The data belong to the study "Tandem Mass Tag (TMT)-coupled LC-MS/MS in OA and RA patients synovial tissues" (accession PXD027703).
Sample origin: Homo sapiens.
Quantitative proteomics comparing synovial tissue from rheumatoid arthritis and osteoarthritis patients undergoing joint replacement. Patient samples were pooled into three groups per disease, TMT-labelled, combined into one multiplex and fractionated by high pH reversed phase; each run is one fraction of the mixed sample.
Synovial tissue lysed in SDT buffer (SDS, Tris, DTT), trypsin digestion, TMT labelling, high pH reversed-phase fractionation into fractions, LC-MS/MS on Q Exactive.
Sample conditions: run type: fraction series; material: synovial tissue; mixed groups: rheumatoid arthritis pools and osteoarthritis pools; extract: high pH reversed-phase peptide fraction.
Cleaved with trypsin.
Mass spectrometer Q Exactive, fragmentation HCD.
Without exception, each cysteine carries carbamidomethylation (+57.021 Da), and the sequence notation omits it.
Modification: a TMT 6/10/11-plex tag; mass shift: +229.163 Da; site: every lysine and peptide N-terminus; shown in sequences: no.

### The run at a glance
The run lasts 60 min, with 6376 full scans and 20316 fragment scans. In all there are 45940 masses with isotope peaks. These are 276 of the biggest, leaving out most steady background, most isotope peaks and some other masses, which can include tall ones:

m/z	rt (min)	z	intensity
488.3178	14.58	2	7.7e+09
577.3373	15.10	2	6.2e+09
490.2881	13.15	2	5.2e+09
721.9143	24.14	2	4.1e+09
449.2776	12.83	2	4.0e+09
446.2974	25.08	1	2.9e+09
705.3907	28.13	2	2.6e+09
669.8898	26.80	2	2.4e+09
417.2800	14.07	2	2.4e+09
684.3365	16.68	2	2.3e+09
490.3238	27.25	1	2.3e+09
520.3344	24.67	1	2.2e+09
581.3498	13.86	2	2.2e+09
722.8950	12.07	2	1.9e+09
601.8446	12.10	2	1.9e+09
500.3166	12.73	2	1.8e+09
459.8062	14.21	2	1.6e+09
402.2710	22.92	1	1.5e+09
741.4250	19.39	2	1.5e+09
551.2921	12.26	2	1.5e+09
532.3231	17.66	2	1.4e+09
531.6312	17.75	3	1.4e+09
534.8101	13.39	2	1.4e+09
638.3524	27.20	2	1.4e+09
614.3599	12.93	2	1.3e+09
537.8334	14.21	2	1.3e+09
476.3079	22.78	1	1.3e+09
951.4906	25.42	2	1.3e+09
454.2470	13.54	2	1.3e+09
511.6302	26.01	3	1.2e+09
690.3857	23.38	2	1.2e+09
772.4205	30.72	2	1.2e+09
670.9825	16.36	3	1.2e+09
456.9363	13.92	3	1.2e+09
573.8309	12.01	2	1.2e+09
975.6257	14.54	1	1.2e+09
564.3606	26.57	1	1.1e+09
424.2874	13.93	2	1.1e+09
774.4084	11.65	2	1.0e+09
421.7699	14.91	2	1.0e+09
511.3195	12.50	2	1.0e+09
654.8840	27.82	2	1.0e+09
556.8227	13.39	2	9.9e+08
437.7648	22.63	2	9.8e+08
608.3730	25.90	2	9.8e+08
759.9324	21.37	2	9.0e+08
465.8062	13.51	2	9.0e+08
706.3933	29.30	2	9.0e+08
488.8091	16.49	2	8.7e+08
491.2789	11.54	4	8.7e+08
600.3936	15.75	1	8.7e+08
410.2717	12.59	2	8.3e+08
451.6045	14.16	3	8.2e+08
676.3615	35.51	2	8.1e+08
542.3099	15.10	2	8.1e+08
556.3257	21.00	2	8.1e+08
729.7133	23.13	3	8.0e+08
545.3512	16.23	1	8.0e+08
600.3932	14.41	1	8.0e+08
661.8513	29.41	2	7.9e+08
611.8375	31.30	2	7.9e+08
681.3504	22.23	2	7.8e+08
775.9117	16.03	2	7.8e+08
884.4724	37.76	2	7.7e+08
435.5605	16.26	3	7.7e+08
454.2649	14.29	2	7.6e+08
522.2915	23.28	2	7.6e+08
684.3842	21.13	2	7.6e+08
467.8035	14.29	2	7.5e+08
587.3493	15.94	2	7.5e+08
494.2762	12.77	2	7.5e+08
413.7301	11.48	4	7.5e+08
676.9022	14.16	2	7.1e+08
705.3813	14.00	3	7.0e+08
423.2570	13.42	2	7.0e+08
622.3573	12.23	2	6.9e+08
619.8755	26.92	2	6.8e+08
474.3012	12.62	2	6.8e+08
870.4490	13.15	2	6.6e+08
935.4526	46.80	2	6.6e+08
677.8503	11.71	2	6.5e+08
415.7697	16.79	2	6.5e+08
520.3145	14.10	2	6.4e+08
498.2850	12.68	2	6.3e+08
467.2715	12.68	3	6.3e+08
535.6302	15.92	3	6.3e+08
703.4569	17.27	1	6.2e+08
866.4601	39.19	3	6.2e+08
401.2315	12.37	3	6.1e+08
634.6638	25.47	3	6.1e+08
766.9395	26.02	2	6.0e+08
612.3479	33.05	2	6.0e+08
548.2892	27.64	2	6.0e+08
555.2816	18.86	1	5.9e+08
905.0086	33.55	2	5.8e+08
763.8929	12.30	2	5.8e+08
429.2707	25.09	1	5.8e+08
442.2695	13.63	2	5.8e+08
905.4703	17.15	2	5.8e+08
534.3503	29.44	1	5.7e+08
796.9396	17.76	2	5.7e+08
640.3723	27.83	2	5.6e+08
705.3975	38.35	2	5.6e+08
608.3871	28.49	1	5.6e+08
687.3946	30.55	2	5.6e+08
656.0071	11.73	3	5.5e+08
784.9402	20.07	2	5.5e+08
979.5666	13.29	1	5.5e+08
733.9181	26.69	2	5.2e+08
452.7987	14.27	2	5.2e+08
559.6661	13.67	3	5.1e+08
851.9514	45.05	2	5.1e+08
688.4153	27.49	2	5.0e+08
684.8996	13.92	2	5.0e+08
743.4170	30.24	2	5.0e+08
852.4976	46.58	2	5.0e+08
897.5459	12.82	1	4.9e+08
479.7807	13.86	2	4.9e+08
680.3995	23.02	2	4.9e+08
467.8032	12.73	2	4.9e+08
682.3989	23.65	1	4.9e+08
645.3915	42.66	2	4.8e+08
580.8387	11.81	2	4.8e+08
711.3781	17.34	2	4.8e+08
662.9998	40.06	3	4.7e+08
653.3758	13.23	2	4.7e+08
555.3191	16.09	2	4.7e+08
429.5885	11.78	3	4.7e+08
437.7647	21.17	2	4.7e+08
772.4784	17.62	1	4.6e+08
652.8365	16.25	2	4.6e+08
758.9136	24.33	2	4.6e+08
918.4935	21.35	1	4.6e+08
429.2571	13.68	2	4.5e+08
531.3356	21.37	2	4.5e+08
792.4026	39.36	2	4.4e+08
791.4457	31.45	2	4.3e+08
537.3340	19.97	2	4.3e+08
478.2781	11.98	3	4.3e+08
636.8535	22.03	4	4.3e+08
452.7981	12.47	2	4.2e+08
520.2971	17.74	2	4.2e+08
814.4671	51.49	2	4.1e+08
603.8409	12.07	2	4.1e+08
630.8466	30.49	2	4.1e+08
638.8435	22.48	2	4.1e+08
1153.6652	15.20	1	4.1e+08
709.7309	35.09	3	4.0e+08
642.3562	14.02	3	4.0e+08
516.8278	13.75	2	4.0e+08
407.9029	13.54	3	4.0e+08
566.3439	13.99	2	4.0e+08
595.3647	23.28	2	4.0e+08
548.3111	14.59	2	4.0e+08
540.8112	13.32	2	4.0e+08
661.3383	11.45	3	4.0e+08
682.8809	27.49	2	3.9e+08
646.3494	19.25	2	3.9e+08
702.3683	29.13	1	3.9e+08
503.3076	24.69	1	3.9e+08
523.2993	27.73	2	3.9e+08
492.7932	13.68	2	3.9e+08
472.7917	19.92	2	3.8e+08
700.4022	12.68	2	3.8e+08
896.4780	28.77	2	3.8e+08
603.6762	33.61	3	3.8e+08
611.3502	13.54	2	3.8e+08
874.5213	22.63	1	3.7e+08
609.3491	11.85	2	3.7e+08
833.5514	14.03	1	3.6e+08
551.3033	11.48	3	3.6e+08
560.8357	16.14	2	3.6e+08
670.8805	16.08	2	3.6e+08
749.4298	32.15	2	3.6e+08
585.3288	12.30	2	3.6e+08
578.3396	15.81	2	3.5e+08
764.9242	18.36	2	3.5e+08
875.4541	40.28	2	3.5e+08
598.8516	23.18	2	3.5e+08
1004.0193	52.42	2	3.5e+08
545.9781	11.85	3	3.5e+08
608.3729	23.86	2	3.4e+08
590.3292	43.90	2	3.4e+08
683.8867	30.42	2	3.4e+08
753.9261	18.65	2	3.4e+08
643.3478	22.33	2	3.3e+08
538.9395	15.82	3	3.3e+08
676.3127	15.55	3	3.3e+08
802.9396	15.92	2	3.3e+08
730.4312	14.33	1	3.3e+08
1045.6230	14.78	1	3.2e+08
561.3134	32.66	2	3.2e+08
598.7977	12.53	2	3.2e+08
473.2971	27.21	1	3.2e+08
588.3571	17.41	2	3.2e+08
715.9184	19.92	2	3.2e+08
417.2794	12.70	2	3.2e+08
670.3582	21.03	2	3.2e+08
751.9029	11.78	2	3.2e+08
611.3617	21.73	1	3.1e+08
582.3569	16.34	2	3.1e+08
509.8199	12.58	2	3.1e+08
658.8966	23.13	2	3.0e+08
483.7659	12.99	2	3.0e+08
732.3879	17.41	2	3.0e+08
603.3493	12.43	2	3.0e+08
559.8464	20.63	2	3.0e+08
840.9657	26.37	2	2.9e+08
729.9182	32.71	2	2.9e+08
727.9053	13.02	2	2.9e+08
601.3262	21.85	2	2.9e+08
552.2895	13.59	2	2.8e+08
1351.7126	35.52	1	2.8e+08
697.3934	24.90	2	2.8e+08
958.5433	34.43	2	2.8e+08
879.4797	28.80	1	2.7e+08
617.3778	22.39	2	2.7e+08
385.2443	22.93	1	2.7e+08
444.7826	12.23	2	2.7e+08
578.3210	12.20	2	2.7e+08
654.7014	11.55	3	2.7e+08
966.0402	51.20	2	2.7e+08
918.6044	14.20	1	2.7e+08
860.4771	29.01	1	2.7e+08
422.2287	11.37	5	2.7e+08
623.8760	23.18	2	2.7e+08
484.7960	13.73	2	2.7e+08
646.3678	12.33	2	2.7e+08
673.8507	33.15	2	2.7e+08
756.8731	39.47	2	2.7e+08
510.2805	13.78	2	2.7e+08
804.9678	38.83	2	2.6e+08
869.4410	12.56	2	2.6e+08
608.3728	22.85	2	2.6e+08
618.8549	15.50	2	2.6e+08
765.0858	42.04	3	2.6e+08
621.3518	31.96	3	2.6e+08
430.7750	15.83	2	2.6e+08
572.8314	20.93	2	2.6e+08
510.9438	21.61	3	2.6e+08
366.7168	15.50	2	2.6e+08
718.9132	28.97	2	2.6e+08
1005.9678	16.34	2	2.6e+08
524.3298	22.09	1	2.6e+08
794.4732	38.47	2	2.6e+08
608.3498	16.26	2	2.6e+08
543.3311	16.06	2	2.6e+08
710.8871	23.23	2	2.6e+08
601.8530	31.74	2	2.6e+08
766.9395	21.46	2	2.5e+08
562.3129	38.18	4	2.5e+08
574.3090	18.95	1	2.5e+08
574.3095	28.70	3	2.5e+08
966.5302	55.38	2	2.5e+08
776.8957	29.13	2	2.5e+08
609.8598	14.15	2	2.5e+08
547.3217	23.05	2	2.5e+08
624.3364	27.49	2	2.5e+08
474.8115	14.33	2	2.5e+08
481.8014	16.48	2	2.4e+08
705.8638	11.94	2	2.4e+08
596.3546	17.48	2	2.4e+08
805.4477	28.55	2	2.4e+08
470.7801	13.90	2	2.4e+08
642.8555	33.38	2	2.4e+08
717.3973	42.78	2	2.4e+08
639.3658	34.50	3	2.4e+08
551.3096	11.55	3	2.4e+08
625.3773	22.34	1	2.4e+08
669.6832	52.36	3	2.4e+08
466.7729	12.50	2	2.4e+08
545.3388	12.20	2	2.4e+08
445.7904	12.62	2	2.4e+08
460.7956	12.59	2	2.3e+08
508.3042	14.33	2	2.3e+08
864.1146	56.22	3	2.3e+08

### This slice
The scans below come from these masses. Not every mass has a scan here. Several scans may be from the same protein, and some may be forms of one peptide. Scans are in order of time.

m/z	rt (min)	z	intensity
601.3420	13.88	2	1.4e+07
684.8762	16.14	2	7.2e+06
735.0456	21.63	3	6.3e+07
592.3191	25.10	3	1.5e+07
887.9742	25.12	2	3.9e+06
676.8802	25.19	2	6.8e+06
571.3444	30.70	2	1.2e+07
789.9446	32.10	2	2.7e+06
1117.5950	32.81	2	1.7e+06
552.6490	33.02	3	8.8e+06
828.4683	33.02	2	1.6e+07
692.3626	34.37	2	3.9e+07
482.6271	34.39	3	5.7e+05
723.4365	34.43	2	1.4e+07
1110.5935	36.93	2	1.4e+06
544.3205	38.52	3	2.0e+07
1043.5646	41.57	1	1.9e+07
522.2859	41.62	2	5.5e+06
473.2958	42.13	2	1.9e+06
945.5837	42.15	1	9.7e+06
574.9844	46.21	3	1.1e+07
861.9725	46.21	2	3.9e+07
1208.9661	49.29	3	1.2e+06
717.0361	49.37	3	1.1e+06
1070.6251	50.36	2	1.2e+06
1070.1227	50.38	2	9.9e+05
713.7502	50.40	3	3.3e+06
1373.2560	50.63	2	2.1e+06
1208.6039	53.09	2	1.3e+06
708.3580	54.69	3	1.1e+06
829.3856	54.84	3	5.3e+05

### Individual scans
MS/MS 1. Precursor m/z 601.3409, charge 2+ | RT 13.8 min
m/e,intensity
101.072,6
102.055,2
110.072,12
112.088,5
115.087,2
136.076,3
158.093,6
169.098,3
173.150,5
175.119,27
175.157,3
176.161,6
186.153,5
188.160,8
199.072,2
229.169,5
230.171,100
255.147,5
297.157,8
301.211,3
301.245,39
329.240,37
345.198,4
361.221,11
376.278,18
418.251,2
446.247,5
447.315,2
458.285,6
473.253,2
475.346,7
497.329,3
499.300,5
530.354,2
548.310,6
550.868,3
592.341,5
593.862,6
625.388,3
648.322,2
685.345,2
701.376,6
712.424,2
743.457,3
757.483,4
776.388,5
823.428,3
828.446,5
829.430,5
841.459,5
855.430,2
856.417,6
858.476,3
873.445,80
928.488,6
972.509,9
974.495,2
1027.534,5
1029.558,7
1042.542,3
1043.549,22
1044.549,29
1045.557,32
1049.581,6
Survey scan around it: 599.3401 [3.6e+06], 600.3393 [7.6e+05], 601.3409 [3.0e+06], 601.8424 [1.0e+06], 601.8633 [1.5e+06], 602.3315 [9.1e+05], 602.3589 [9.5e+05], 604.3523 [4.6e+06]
Peak assignments:
101.072	Imm-Q
102.055	Imm-E
112.088	Imm-R-NH3
158.093	y1-NH3
175.119	y1
230.171	tag ion
297.157	int PAQ
301.245	a1
329.240	b1
361.221	y3
497.329	b3
592.341	prec-H2O++
625.388	b4
712.424	b5
776.388	y7
841.459	b6
855.430	y8-H2O
856.417	y8-NH3
873.445	y8
928.488	b7
Likeliest peptide: VPAQSESVR, 99%
Protein: Vasodilator-stimulated phosphoprotein (VASP, P50552)

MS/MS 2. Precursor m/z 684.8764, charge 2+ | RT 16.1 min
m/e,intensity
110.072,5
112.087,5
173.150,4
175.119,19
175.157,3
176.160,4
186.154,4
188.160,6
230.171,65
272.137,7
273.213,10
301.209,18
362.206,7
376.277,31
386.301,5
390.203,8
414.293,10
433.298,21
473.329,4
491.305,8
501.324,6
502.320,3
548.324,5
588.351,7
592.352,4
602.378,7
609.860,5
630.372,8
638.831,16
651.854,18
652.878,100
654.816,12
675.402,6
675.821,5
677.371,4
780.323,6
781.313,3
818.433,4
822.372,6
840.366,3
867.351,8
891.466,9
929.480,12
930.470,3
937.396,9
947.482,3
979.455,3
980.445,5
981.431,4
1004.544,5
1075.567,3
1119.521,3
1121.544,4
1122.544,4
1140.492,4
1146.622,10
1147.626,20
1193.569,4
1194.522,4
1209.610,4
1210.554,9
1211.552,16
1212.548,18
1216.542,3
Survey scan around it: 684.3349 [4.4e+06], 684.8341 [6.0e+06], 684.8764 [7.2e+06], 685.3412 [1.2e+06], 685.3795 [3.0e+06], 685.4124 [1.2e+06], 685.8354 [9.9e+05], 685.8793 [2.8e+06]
Peak assignments:
230.171	tag ion
273.213	a1
301.209	b1
376.277	y1
386.301	a2
414.293	b2
473.329	a3
491.305	y2
501.324	b3
592.352	y3
602.378	a4
630.372	b4
652.878	prec-CH4SO++
891.466	y6-CH4SO
929.480	b7-CH4SO
1004.544	y7-CH4SO
Likeliest peptide: AISEM(ox)TDK, 99%
Protein: ADP-ribosylation factor 4 (ARF4, P18085)

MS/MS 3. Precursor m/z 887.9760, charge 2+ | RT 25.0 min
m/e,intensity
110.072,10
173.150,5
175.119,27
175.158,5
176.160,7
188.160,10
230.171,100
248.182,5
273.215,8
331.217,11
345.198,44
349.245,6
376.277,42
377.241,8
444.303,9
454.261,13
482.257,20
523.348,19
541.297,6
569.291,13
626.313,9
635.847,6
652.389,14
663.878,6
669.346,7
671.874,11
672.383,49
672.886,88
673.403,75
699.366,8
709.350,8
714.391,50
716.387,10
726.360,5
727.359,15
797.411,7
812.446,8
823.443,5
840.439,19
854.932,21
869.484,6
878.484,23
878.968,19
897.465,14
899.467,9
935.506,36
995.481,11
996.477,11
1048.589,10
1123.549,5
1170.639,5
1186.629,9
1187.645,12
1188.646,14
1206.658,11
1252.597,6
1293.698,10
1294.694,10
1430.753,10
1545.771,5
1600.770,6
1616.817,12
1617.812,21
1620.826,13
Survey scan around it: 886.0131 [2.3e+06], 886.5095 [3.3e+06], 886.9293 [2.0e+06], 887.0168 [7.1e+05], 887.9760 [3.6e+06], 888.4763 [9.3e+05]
Peak assignments:
110.072	Imm-H
230.171	tag ion
345.198	b1
376.277	y1
454.261	a2
482.257	b2
523.348	y2
541.297	a3
569.291	b3
626.313	b4
652.389	y3
699.366	a5
709.350	b5-H2O
727.359	b5
812.446	a6
840.439	b6
878.484	y5
878.968	prec-H2O++
897.465	b7
935.506	y6
1048.589	y7
1188.646	y9-H2O
1206.658	y9
1252.597	b10
1293.698	y10
1294.694	y10 isotope
1430.753	y11
Likeliest peptide: DHSGTLGPEEFK, 99%
Protein: Alpha-actinin-1 (ACTN1, P12814)

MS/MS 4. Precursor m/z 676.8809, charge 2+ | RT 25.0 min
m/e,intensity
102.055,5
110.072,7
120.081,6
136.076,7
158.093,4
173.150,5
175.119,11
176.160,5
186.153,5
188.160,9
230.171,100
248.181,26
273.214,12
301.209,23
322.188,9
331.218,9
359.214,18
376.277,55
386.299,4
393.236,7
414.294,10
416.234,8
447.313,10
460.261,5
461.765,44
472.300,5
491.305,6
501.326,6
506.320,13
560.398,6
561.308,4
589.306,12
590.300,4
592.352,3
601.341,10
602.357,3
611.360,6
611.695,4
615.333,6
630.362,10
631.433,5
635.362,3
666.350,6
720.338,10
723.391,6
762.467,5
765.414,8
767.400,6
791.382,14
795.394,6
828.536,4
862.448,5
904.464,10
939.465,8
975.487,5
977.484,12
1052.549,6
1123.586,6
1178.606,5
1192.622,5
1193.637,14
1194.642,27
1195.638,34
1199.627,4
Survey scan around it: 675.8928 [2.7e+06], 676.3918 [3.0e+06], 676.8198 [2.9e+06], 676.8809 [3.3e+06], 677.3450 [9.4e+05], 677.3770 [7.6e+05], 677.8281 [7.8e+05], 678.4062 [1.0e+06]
Relative to scan 2, this peptide measures about 15.99 Da lighter. Recurring here: that scan's b1, b2, b3, b4, y1, y2 and y3.
Peak assignments:
102.055	Imm-E
230.171	tag ion
273.214	a1
301.209	b1
376.277	y1
386.299	a2
414.294	b2
491.305	y2
501.326	b3
592.352	y3
630.362	b4
723.391	y4
862.448	b6
939.465	y6
977.484	b7
1052.549	y7
Likeliest peptide: AISEMTDK, 99%
Protein: ADP-ribosylation factor 4 (ARF4, P18085)

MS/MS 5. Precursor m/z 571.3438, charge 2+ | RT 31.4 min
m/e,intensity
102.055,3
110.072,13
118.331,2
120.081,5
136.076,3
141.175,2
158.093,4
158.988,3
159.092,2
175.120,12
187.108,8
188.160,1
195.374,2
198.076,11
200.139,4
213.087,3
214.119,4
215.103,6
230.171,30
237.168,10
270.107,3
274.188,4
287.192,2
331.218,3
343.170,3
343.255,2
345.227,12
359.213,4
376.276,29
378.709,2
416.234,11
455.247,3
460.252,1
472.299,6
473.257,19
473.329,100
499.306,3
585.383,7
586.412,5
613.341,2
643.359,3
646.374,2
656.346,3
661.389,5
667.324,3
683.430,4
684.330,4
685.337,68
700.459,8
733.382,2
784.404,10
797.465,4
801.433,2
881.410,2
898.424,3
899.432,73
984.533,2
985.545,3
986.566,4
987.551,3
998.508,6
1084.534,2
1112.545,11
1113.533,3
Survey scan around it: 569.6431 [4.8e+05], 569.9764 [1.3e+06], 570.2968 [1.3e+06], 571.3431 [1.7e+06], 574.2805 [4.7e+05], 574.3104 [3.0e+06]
Peak assignments:
102.055	Imm-E
158.093	y1-NH3
175.120	y1
230.171	tag ion
343.255	b1
345.227	y3
460.252	y4
472.299	b2
585.383	b3
797.465	b5
Likeliest peptide: IELPDLGR, 90%
Protein: Lipoxygenase homology domain-containing protein 1 (LOXHD1, Q8IVV2)

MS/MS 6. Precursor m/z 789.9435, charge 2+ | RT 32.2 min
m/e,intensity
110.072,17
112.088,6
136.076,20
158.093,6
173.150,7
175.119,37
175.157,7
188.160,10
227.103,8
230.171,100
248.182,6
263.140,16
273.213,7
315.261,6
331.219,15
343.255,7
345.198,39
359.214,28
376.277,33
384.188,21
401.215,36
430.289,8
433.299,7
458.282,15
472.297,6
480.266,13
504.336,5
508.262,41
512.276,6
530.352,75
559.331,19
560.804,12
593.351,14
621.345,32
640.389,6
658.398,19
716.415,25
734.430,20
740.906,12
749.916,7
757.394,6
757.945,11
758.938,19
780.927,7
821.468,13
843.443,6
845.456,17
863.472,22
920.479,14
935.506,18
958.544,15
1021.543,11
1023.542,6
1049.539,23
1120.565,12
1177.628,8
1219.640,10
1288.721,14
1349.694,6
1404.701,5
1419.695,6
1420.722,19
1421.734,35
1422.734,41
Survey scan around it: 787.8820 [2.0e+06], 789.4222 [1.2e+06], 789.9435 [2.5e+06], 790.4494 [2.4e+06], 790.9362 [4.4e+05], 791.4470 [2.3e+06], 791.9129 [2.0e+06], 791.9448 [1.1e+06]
Peak assignments:
136.076	Imm-Y
230.171	tag ion
345.198	b1
376.277	y1
433.299	y2
480.266	a2
508.262	b2
530.352	y3
593.351	a3
621.345	b3
716.415	y5
734.430	b4
845.456	y6
863.472	b5
958.544	y7
1021.543	a7
1049.539	b7
Likeliest peptide: DYILEGEPGK, 99%
Protein: Signal recognition particle subunit SRP68 (SRP68, Q9UHB9)

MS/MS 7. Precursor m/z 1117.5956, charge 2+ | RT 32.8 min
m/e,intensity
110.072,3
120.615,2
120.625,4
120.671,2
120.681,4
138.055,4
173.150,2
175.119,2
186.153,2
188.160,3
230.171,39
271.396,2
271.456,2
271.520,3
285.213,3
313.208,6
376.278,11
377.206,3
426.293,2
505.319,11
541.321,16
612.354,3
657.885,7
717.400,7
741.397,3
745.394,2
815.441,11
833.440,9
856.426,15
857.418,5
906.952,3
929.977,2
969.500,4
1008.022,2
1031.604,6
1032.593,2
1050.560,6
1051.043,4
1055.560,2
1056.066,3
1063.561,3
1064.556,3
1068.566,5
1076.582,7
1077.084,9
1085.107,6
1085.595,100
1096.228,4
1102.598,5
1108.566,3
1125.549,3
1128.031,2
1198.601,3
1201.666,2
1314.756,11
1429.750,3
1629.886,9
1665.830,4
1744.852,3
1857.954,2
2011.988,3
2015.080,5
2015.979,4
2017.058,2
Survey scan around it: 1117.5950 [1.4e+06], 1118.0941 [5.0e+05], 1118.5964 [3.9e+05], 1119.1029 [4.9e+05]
Peak assignments:
230.171	tag ion
376.278	y1
377.206	b1
426.293	b2-CH4SO
505.319	y2
541.321	b3-CH4SO
612.354	b4-CH4SO
657.885	y10++
717.400	y4
741.397	b5-CH4SO
815.441	y13++
856.426	b14-H2O++
1085.595	y8-NH3
1102.598	y8
1108.566	prec-H2O++
1201.666	y9
1314.756	y10
1629.886	y13
1857.954	y15
Likeliest peptide: M(ox)LDAEDIVGTARPDEK, 99%
Protein: Alpha-actinin-1 (ACTN1, P12814)

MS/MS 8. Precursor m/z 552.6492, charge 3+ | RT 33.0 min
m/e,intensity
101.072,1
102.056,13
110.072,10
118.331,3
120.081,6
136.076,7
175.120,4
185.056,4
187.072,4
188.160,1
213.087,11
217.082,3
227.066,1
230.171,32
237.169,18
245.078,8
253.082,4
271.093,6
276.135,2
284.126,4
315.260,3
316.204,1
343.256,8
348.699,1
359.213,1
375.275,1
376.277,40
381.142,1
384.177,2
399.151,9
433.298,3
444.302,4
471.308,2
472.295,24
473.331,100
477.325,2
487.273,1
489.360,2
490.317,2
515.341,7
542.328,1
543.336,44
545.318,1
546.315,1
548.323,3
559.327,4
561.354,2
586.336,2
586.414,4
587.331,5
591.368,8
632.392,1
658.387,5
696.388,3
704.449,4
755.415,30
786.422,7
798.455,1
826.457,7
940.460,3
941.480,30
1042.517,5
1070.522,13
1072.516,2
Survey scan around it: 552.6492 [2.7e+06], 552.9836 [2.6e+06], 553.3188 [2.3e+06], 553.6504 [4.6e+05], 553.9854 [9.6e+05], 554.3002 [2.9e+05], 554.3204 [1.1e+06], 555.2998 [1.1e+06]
Peak assignments:
102.056	Imm-E
187.072	int DA
213.087	int PD
217.082	int DE-CO
227.066	int DE-H2O
230.171	tag ion
237.169	y2++
245.078	int DE
284.126	int APD
315.260	a1
343.256	b1
376.277	y1
399.151	int PDAD
444.302	a2
472.295	b2
473.331	y2
515.341	a3
543.336	b3
586.414	y3
755.415	b5
798.455	a6
826.457	b6
941.480	b7
1070.522	b8
Likeliest peptide: LEAPDADELPK, 99%
Protein: Aconitate hydratase, mitochondrial (ACO2, Q99798)

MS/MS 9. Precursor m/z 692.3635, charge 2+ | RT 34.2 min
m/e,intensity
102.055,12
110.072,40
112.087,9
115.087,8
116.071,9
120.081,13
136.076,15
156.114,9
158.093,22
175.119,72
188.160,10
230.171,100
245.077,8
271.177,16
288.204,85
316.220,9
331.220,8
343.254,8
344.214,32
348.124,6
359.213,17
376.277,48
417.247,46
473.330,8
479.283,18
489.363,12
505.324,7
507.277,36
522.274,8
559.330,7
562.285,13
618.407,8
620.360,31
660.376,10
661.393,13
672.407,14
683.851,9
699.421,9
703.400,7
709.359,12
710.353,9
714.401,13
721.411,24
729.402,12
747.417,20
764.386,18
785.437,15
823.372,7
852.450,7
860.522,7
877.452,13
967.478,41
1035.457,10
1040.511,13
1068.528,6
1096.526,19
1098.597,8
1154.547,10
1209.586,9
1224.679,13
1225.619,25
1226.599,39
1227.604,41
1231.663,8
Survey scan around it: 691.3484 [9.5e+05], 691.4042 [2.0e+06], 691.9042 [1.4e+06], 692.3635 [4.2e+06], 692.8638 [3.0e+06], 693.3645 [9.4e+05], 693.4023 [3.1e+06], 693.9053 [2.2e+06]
Peak assignments:
102.055	Imm-E
112.087	Imm-R-NH3
136.076	Imm-Y
158.093	y1-NH3
175.119	y1
230.171	tag ion
245.077	int DE
271.177	y2-NH3
288.204	y2
316.220	a1
344.214	b1
348.124	int TMD
417.247	y3
479.283	a2
507.277	b2
620.360	b3
683.851	prec-NH3++
703.400	b4-H2O
721.411	b4
852.450	b5
877.452	y7
967.478	b6
1040.511	y8
1068.528	a7
1096.526	b7
Likeliest peptide: NYITMDELR, 99%
Protein: Alpha-actinin-1 (ACTN1, P12814)

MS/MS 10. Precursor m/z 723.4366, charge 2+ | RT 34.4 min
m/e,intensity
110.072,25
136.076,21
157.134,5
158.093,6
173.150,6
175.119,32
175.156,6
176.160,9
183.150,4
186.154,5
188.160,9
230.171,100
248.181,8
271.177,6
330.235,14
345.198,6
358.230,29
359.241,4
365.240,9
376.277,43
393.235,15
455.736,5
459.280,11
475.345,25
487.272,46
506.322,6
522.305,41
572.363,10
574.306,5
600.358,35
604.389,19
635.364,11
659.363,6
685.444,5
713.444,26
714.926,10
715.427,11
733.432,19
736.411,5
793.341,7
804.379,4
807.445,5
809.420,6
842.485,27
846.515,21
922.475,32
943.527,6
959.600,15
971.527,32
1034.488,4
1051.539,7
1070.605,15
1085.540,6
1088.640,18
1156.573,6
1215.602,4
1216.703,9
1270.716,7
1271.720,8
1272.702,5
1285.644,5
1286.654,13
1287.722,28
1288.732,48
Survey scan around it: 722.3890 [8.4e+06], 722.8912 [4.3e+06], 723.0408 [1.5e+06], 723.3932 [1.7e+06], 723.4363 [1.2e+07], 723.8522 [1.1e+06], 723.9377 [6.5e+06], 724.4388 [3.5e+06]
Peak assignments:
230.171	tag ion
330.235	a1
358.230	b1
376.277	y1
459.280	a2
475.345	y2
487.272	b2
572.363	a3
600.358	b3
604.389	y3
685.444	a4
713.444	b4
714.926	prec-NH3++
715.427	y4-H2O
733.432	y4
842.485	b5
846.515	y5
943.527	a6
959.600	y6
971.527	b6
1070.605	b7
1088.640	y7
Likeliest peptide: QELLEEVK, 99%
Protein: Vasodilator-stimulated phosphoprotein (VASP, P50552)
Apparently also in the isolation window: YLETADYAIR (2+, m/z 722.39): y1 175.119, y3 359.241, b2 506.322, y4 522.305, b3 635.364, b4 736.411, b5 807.445, y7 809.420, b6 922.475, y9 1051.539, b7 1085.540, b8 1156.573

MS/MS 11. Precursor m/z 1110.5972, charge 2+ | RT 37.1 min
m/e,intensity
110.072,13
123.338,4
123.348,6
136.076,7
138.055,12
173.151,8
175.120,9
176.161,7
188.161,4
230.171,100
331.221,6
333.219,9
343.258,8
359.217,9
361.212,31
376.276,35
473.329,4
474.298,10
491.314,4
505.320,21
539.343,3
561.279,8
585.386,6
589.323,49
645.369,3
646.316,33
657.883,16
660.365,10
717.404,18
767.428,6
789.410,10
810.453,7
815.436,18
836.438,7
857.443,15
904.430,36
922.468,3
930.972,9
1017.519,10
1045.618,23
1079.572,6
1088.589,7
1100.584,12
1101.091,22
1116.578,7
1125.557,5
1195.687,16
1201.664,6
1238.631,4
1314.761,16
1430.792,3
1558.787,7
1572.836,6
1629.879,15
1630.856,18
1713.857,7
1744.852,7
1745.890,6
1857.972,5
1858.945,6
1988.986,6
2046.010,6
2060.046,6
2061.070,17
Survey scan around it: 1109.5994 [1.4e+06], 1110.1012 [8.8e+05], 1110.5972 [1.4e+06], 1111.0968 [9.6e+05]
Peak assignments:
230.171	tag ion
333.219	a1
361.212	b1
376.276	y1
474.298	b2
505.320	y2
589.323	b3
657.883	y10++
660.365	b4
717.404	y4
789.410	b5
815.436	y13++
857.443	b14++
904.430	b6
1017.519	b7
1088.589	a8
1100.584	prec-H2O++
1101.091	prec-NH3++
1116.578	b8
1201.664	y9
1314.761	y10
1629.879	y13
1713.857	b14
1857.972	y15
Likeliest peptide: MLDAEDIVGTARPDEK isolated at M+2, 99%
Protein: Alpha-actinin-1 (ACTN1, P12814)

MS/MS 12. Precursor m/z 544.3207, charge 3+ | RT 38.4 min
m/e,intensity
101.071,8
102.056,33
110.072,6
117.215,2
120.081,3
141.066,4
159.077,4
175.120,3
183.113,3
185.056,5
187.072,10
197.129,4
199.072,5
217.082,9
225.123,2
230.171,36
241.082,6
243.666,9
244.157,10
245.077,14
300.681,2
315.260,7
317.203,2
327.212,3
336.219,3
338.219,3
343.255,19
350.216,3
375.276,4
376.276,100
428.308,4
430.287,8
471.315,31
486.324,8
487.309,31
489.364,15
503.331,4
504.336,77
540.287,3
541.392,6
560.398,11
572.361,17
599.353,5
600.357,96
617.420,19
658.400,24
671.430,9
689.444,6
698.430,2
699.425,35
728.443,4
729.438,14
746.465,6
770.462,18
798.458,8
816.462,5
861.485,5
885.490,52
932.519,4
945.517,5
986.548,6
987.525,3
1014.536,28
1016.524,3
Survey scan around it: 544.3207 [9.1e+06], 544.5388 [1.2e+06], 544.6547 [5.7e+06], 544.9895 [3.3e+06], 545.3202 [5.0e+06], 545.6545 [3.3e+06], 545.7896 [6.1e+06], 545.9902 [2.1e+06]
Peak assignments:
101.071	Imm-Q
102.056	Imm-E
159.077	int AD-CO
187.072	int AD
217.082	int DE-CO
230.171	tag ion
244.157	y2-NH3++
245.077	int DE
315.260	a1
343.255	b1
376.276	y1
471.315	b2
486.324	y2-H2O
487.309	y2-NH3
504.336	y2
572.361	a3
600.357	b3
617.420	y3
671.430	a4
699.425	b4
729.438	y4-NH3
746.465	y4
770.462	b5
861.485	y5
885.490	b6
932.519	y6
1014.536	b7
Likeliest peptide: IQEVADELQK, 99%
Protein: ADP-ribosylation factor 4 (ARF4, P18085)

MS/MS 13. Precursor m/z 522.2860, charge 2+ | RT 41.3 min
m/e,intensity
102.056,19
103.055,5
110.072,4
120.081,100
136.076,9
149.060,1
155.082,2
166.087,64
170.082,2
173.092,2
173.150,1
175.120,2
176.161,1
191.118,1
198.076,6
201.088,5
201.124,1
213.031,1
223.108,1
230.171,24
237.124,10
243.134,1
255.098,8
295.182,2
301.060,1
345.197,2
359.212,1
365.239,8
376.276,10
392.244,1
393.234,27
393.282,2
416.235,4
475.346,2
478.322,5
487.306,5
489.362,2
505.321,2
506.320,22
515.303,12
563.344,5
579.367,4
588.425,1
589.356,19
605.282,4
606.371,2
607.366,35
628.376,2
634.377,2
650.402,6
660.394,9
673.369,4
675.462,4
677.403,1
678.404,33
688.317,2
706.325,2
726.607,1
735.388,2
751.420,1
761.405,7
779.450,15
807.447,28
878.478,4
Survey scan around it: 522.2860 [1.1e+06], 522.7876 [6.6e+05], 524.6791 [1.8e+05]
Peak assignments:
102.056	Imm-E
120.081	Imm-F
136.076	Imm-Y
155.082	int TA-H2O
166.087	y1
173.092	int TA
201.088	int AE
230.171	tag ion
237.124	y2
365.239	a1
393.234	b1
478.322	a2
506.320	b2
579.367	a3
589.356	b3-H2O
607.366	b3
660.394	b4-H2O
678.404	b4
779.450	a5
807.447	b5
878.478	b6
Likeliest peptide: YLTAEAF, 98%
Protein: Fascin (FSCN1, Q16658)

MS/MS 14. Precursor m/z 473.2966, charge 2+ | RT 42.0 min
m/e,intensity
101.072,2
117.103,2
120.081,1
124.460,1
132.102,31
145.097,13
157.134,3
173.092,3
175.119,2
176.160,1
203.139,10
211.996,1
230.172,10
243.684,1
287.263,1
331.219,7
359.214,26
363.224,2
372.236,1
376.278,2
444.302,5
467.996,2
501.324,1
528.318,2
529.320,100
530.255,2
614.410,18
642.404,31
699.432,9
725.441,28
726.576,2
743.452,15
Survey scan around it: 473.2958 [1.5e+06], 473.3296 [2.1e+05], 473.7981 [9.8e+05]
Peak assignments:
132.102	y1
145.097	int TA-CO
173.092	int TA
203.139	y2
230.172	tag ion
331.219	a1
359.214	b1
444.302	a2
501.324	a3
529.320	b3
614.410	a4
642.404	b4
725.441	b5-H2O
743.452	b5
Likeliest peptide: ELGITAL, 95%
Protein: Small ribosomal subunit protein uS11 (RPS14, P62263)

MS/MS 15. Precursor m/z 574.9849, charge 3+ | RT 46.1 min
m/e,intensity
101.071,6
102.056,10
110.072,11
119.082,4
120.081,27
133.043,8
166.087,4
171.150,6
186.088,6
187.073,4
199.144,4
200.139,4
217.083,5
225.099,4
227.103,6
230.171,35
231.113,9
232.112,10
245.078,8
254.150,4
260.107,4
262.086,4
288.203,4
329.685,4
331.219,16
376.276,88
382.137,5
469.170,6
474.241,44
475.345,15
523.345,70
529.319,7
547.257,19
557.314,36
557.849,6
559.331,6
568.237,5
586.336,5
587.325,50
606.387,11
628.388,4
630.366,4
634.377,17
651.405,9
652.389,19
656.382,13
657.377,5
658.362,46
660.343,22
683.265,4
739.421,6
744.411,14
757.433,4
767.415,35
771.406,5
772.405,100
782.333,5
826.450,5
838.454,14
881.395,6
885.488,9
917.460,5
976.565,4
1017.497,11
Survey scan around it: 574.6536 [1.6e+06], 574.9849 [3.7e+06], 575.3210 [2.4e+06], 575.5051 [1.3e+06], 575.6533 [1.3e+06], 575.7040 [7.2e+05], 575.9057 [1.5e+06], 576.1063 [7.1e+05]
Peak assignments:
102.056	Imm-E
120.081	Imm-F
186.088	int AN
187.073	int AD
217.083	int DE-CO
230.171	tag ion
245.078	int DE
331.219	a1
376.276	y1
474.241	b2
523.345	y2
559.331	a3
587.325	b3
630.366	a4
634.377	y3-H2O
652.389	y3
658.362	b4
744.411	a5
767.415	y4
772.405	b5
838.454	y5
885.488	b6
Likeliest peptide: EDIANLADEFK, 99%
Protein: Aconitate hydratase, mitochondrial (ACO2, Q99798)

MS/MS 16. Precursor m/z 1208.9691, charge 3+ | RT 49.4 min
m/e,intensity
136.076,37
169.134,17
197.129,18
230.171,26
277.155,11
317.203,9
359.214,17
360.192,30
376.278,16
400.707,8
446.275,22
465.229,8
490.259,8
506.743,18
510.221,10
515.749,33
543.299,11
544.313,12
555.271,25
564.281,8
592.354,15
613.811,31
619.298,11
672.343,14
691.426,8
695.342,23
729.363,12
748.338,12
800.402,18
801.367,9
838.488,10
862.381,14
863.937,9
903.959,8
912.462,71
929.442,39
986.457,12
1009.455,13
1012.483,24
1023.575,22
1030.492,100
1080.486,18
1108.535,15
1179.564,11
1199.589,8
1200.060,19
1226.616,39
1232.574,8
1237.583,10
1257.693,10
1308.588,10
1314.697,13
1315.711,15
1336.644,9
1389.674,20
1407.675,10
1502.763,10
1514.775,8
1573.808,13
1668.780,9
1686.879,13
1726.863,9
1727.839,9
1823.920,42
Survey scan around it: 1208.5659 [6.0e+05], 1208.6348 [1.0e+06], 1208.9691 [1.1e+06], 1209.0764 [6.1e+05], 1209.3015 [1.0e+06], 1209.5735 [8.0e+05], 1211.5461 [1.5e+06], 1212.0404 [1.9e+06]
Peak assignments: nothing assigned
Likeliest peptide: not identified

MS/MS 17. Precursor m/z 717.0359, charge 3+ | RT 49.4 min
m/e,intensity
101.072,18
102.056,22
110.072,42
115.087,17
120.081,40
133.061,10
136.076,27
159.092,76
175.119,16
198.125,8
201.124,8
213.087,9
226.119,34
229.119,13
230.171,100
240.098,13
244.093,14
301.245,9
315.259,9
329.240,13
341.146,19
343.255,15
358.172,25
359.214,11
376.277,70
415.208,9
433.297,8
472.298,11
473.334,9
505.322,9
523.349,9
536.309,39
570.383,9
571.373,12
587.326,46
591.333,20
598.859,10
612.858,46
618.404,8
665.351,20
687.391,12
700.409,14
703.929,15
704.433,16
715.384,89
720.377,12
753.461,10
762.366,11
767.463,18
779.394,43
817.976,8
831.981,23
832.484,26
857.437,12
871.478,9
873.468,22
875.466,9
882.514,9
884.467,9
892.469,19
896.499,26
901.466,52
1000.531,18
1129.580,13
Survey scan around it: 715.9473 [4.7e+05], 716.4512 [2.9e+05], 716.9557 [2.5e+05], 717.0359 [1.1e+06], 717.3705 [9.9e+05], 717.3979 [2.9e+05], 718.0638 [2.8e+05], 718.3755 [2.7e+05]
Peak assignments:
101.072	Imm-Q
102.056	Imm-E
159.092	Imm-W
230.171	tag ion
359.214	b1
376.277	y1
472.298	b2
536.309	y2
587.326	b3
665.351	y3
687.391	a4
715.384	b4
762.366	y4-NH3
779.394	y4
873.468	a5
901.466	b5
1000.531	b6
1129.580	b7
Likeliest peptide: ELDQWVEQLNECK, 90%
Protein: Serine/threonine-protein phosphatase 2A catalytic subunit beta isoform (PPP2CB, P62714)

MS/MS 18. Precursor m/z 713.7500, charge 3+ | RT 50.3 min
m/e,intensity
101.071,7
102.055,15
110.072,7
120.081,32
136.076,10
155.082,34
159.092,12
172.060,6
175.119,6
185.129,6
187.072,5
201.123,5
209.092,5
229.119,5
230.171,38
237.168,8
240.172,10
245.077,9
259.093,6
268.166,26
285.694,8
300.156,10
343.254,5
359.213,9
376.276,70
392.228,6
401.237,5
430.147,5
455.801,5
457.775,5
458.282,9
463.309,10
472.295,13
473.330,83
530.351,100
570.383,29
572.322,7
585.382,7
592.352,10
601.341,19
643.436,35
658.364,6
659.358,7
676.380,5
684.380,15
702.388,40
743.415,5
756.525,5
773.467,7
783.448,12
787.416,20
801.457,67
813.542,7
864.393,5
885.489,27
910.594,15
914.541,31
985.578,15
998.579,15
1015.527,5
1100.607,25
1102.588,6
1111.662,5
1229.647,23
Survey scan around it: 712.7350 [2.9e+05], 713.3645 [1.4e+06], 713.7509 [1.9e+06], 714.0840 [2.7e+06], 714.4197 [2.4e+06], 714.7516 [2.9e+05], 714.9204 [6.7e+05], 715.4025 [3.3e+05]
Peak assignments:
102.055	Imm-E
155.082	int PG
185.129	int LA
187.072	int AD
201.123	int TV
230.171	tag ion
237.168	y2++
245.077	int DE
268.166	int PGL
300.156	int LAD
359.213	b1
376.276	y1
455.801	y7++
472.295	b2
473.330	y2
530.351	y3
601.341	b3
643.436	y4
684.380	b4-H2O
702.388	b4
756.525	y5
773.467	a5
783.448	b5-H2O
801.457	b5
813.542	y6
910.594	y7
914.541	b6
985.578	b7
1100.607	b8
1229.647	b9
Likeliest peptide: ELETVLADEPGLLGPK, 99%
Protein: Nck-associated protein 1-like (NCKAP1L, P55160)

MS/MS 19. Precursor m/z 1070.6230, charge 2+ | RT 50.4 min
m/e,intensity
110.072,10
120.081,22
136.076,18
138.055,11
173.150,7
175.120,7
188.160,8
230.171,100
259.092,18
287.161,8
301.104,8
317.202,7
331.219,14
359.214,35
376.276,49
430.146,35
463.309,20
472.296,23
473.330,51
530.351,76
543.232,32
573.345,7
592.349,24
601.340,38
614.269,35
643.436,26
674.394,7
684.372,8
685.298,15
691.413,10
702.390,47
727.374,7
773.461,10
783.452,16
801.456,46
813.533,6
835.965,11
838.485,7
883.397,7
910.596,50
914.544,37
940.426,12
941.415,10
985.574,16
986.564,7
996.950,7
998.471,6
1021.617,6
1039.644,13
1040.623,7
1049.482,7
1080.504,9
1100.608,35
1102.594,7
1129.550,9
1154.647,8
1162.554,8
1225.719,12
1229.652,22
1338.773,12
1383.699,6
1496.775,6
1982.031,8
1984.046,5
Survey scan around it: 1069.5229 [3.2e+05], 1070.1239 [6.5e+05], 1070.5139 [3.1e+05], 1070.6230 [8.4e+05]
Peak assignments:
230.171	tag ion
331.219	a1
359.214	b1
376.276	y1
472.296	b2
473.330	y2
530.351	y3
573.345	a3
601.340	b3
643.436	y4
674.394	a4
684.372	b4-H2O
702.390	b4
773.461	a5
783.452	b5-H2O
801.456	b5
813.533	y6
910.596	y7
914.544	b6
985.574	b7
1021.617	y8-H2O
1039.644	y8
1100.608	b8
1225.719	y10
1229.652	b9
1338.773	y11
Likeliest peptide: ELETVLADEPGLLGPK isolated at M+1, 99%
Protein: Nck-associated protein 1-like (NCKAP1L, P55160)

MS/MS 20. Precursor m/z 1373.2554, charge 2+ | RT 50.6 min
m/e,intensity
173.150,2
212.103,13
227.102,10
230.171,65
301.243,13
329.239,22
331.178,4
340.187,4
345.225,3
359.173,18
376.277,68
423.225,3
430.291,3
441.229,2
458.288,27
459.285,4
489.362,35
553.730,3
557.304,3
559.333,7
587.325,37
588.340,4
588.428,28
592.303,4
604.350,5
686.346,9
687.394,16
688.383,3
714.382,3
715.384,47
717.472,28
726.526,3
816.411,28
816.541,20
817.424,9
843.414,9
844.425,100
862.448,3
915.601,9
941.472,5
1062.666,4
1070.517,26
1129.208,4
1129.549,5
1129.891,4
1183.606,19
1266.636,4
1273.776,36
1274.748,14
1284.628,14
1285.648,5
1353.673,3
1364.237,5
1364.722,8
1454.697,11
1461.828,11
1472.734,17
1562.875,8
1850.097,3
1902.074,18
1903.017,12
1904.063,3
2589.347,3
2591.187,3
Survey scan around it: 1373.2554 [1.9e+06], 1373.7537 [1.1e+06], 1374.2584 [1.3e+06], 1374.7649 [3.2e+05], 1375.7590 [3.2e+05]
Peak assignments:
212.103	int PN
227.102	int EP
230.171	tag ion
301.243	a1
329.239	b1
340.187	int PEL
359.173	int PNF
376.277	y1
430.291	a2
458.288	b2
489.362	y2
557.304	int PNFVV
559.333	a3
587.325	b3
588.428	y3
715.384	b4
717.472	y4
816.541	y5
844.425	b5
915.601	y6
941.472	b6
1062.666	y7
1070.517	b7
1183.606	b8
1266.636	b9-H2O
1273.776	y9
1353.673	b10-H2O
1364.237	prec-H2O++
1364.722	prec-NH3++
1472.734	b11
1902.074	y15
Likeliest peptide: VEEQEPELTSTPNFVVEVIK, 99%
Protein: Complement component 1 Q subcomponent-binding protein, mitochondrial (C1QBP, Q07021)

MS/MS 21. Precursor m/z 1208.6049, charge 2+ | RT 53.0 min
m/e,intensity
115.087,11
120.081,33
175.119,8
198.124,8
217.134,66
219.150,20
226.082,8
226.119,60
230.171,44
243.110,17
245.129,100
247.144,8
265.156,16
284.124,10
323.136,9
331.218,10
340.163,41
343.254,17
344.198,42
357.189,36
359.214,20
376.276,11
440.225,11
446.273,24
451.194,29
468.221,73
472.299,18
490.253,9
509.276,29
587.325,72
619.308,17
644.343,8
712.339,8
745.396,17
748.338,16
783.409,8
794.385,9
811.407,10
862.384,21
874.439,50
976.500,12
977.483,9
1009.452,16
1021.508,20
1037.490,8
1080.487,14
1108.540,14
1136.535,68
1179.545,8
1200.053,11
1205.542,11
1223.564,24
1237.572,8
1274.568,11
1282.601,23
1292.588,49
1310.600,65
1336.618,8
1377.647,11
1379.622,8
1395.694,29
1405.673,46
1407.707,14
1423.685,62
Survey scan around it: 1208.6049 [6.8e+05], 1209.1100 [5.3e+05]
Peak assignments: nothing assigned
Likeliest peptide: no peptide assigned

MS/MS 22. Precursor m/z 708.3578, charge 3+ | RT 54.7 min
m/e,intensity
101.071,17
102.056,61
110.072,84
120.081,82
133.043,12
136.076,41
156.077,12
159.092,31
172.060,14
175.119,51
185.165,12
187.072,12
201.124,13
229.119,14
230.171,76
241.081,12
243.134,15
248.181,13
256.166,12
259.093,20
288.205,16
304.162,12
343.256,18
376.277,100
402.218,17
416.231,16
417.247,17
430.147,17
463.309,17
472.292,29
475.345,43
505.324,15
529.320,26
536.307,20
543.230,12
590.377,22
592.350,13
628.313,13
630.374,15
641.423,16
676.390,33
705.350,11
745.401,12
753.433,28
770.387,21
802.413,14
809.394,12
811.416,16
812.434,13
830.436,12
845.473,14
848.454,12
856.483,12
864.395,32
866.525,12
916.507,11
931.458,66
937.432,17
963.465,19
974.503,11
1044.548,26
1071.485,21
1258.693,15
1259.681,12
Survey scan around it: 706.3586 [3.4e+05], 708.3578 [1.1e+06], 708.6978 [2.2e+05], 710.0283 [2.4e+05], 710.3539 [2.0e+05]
Peak assignments:
102.056	Imm-E
120.081	Imm-F
159.092	Imm-W
175.119	y1
230.171	tag ion
304.162	y2
416.231	b2
417.247	y3
529.320	b3
676.390	b4
845.473	y7
Likeliest peptide: GELFWDDGESLEVLER, 99%
Protein: Lysosomal alpha-glucosidase (GAA, P10253)

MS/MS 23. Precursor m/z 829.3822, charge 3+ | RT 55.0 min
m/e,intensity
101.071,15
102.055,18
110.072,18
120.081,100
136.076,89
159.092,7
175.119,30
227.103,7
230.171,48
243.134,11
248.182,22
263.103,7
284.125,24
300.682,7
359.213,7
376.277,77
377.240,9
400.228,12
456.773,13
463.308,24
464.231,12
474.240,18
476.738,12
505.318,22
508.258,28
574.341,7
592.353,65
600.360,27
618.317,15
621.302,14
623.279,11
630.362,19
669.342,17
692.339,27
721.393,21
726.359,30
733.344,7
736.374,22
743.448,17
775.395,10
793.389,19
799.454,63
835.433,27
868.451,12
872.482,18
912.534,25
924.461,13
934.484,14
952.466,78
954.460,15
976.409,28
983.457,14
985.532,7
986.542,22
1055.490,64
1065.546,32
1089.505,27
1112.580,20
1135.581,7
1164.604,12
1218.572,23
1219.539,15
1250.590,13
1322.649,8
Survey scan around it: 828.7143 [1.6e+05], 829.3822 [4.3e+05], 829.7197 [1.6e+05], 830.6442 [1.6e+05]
Peak assignments: nothing assigned
Likeliest peptide: no confident match

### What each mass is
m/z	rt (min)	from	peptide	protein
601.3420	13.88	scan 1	VPAQSESVR	VASP
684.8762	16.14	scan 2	AISEM(ox)TDK	ARF4
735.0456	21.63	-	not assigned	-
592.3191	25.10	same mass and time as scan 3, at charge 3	DHSGTLGPEEFK	ACTN1
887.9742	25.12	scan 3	DHSGTLGPEEFK	ACTN1
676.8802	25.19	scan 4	AISEMTDK	ARF4
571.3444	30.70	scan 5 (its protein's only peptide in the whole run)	IELPDLGR	LOXHD1 (rests on one peptide)
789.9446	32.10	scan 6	DYILEGEPGK	SRP68
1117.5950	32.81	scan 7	M(ox)LDAEDIVGTARPDEK	ACTN1
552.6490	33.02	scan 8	LEAPDADELPK	ACO2
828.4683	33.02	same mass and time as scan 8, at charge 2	LEAPDADELPK	ACO2
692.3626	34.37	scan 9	NYITMDELR	ACTN1
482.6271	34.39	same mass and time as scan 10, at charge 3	QELLEEVK	VASP
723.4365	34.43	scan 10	QELLEEVK	VASP
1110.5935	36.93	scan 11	MLDAEDIVGTARPDEK isolated at M+2	ACTN1
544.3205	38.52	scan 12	IQEVADELQK	ARF4
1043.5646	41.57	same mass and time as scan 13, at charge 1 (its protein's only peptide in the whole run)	YLTAEAF	FSCN1 (rests on one peptide)
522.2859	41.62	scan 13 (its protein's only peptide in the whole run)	YLTAEAF	FSCN1 (rests on one peptide)
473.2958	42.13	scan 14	ELGITAL	RPS14
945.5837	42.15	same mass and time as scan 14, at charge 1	ELGITAL	RPS14
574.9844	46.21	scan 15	EDIANLADEFK	ACO2
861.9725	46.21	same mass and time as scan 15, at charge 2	EDIANLADEFK	ACO2
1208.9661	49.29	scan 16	not assigned	-
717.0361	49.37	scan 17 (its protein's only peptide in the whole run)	ELDQWVEQLNECK	PPP2CB (rests on one peptide)
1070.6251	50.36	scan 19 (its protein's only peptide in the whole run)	ELETVLADEPGLLGPK isolated at M+1	NCKAP1L (rests on one peptide)
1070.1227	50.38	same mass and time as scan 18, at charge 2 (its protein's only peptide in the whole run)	ELETVLADEPGLLGPK	NCKAP1L (rests on one peptide)
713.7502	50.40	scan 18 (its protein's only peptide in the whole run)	ELETVLADEPGLLGPK	NCKAP1L (rests on one peptide)
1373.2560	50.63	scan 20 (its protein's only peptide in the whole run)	VEEQEPELTSTPNFVVEVIK	C1QBP (rests on one peptide)
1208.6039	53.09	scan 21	not assigned	-
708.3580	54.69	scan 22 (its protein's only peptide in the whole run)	GELFWDDGESLEVLER	GAA (rests on one peptide)
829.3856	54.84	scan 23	not assigned	-

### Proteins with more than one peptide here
- Scans 1 and 10: 2 peptides of Vasodilator-stimulated phosphoprotein (VASP, P50552). These scans cover residues 299-307 and 349-356 of its 380 residues.
- Scans 2, 4 and 12: 2 peptides of ADP-ribosylation factor 4 (ARF4, P18085). These scans cover residues 100-109 and 135-142 of its 180 residues.
- Scans 3, 7, 9 and 11: 3 peptides of Alpha-actinin-1 (ACTN1, P12814). These scans cover residues 221-236, 761-772 and 841-849 of its 892 residues.
- Scans 8 and 15: 2 peptides of Aconitate hydratase, mitochondrial (ACO2, Q99798). These scans cover residues 313-323 and 524-534 of its 780 residues.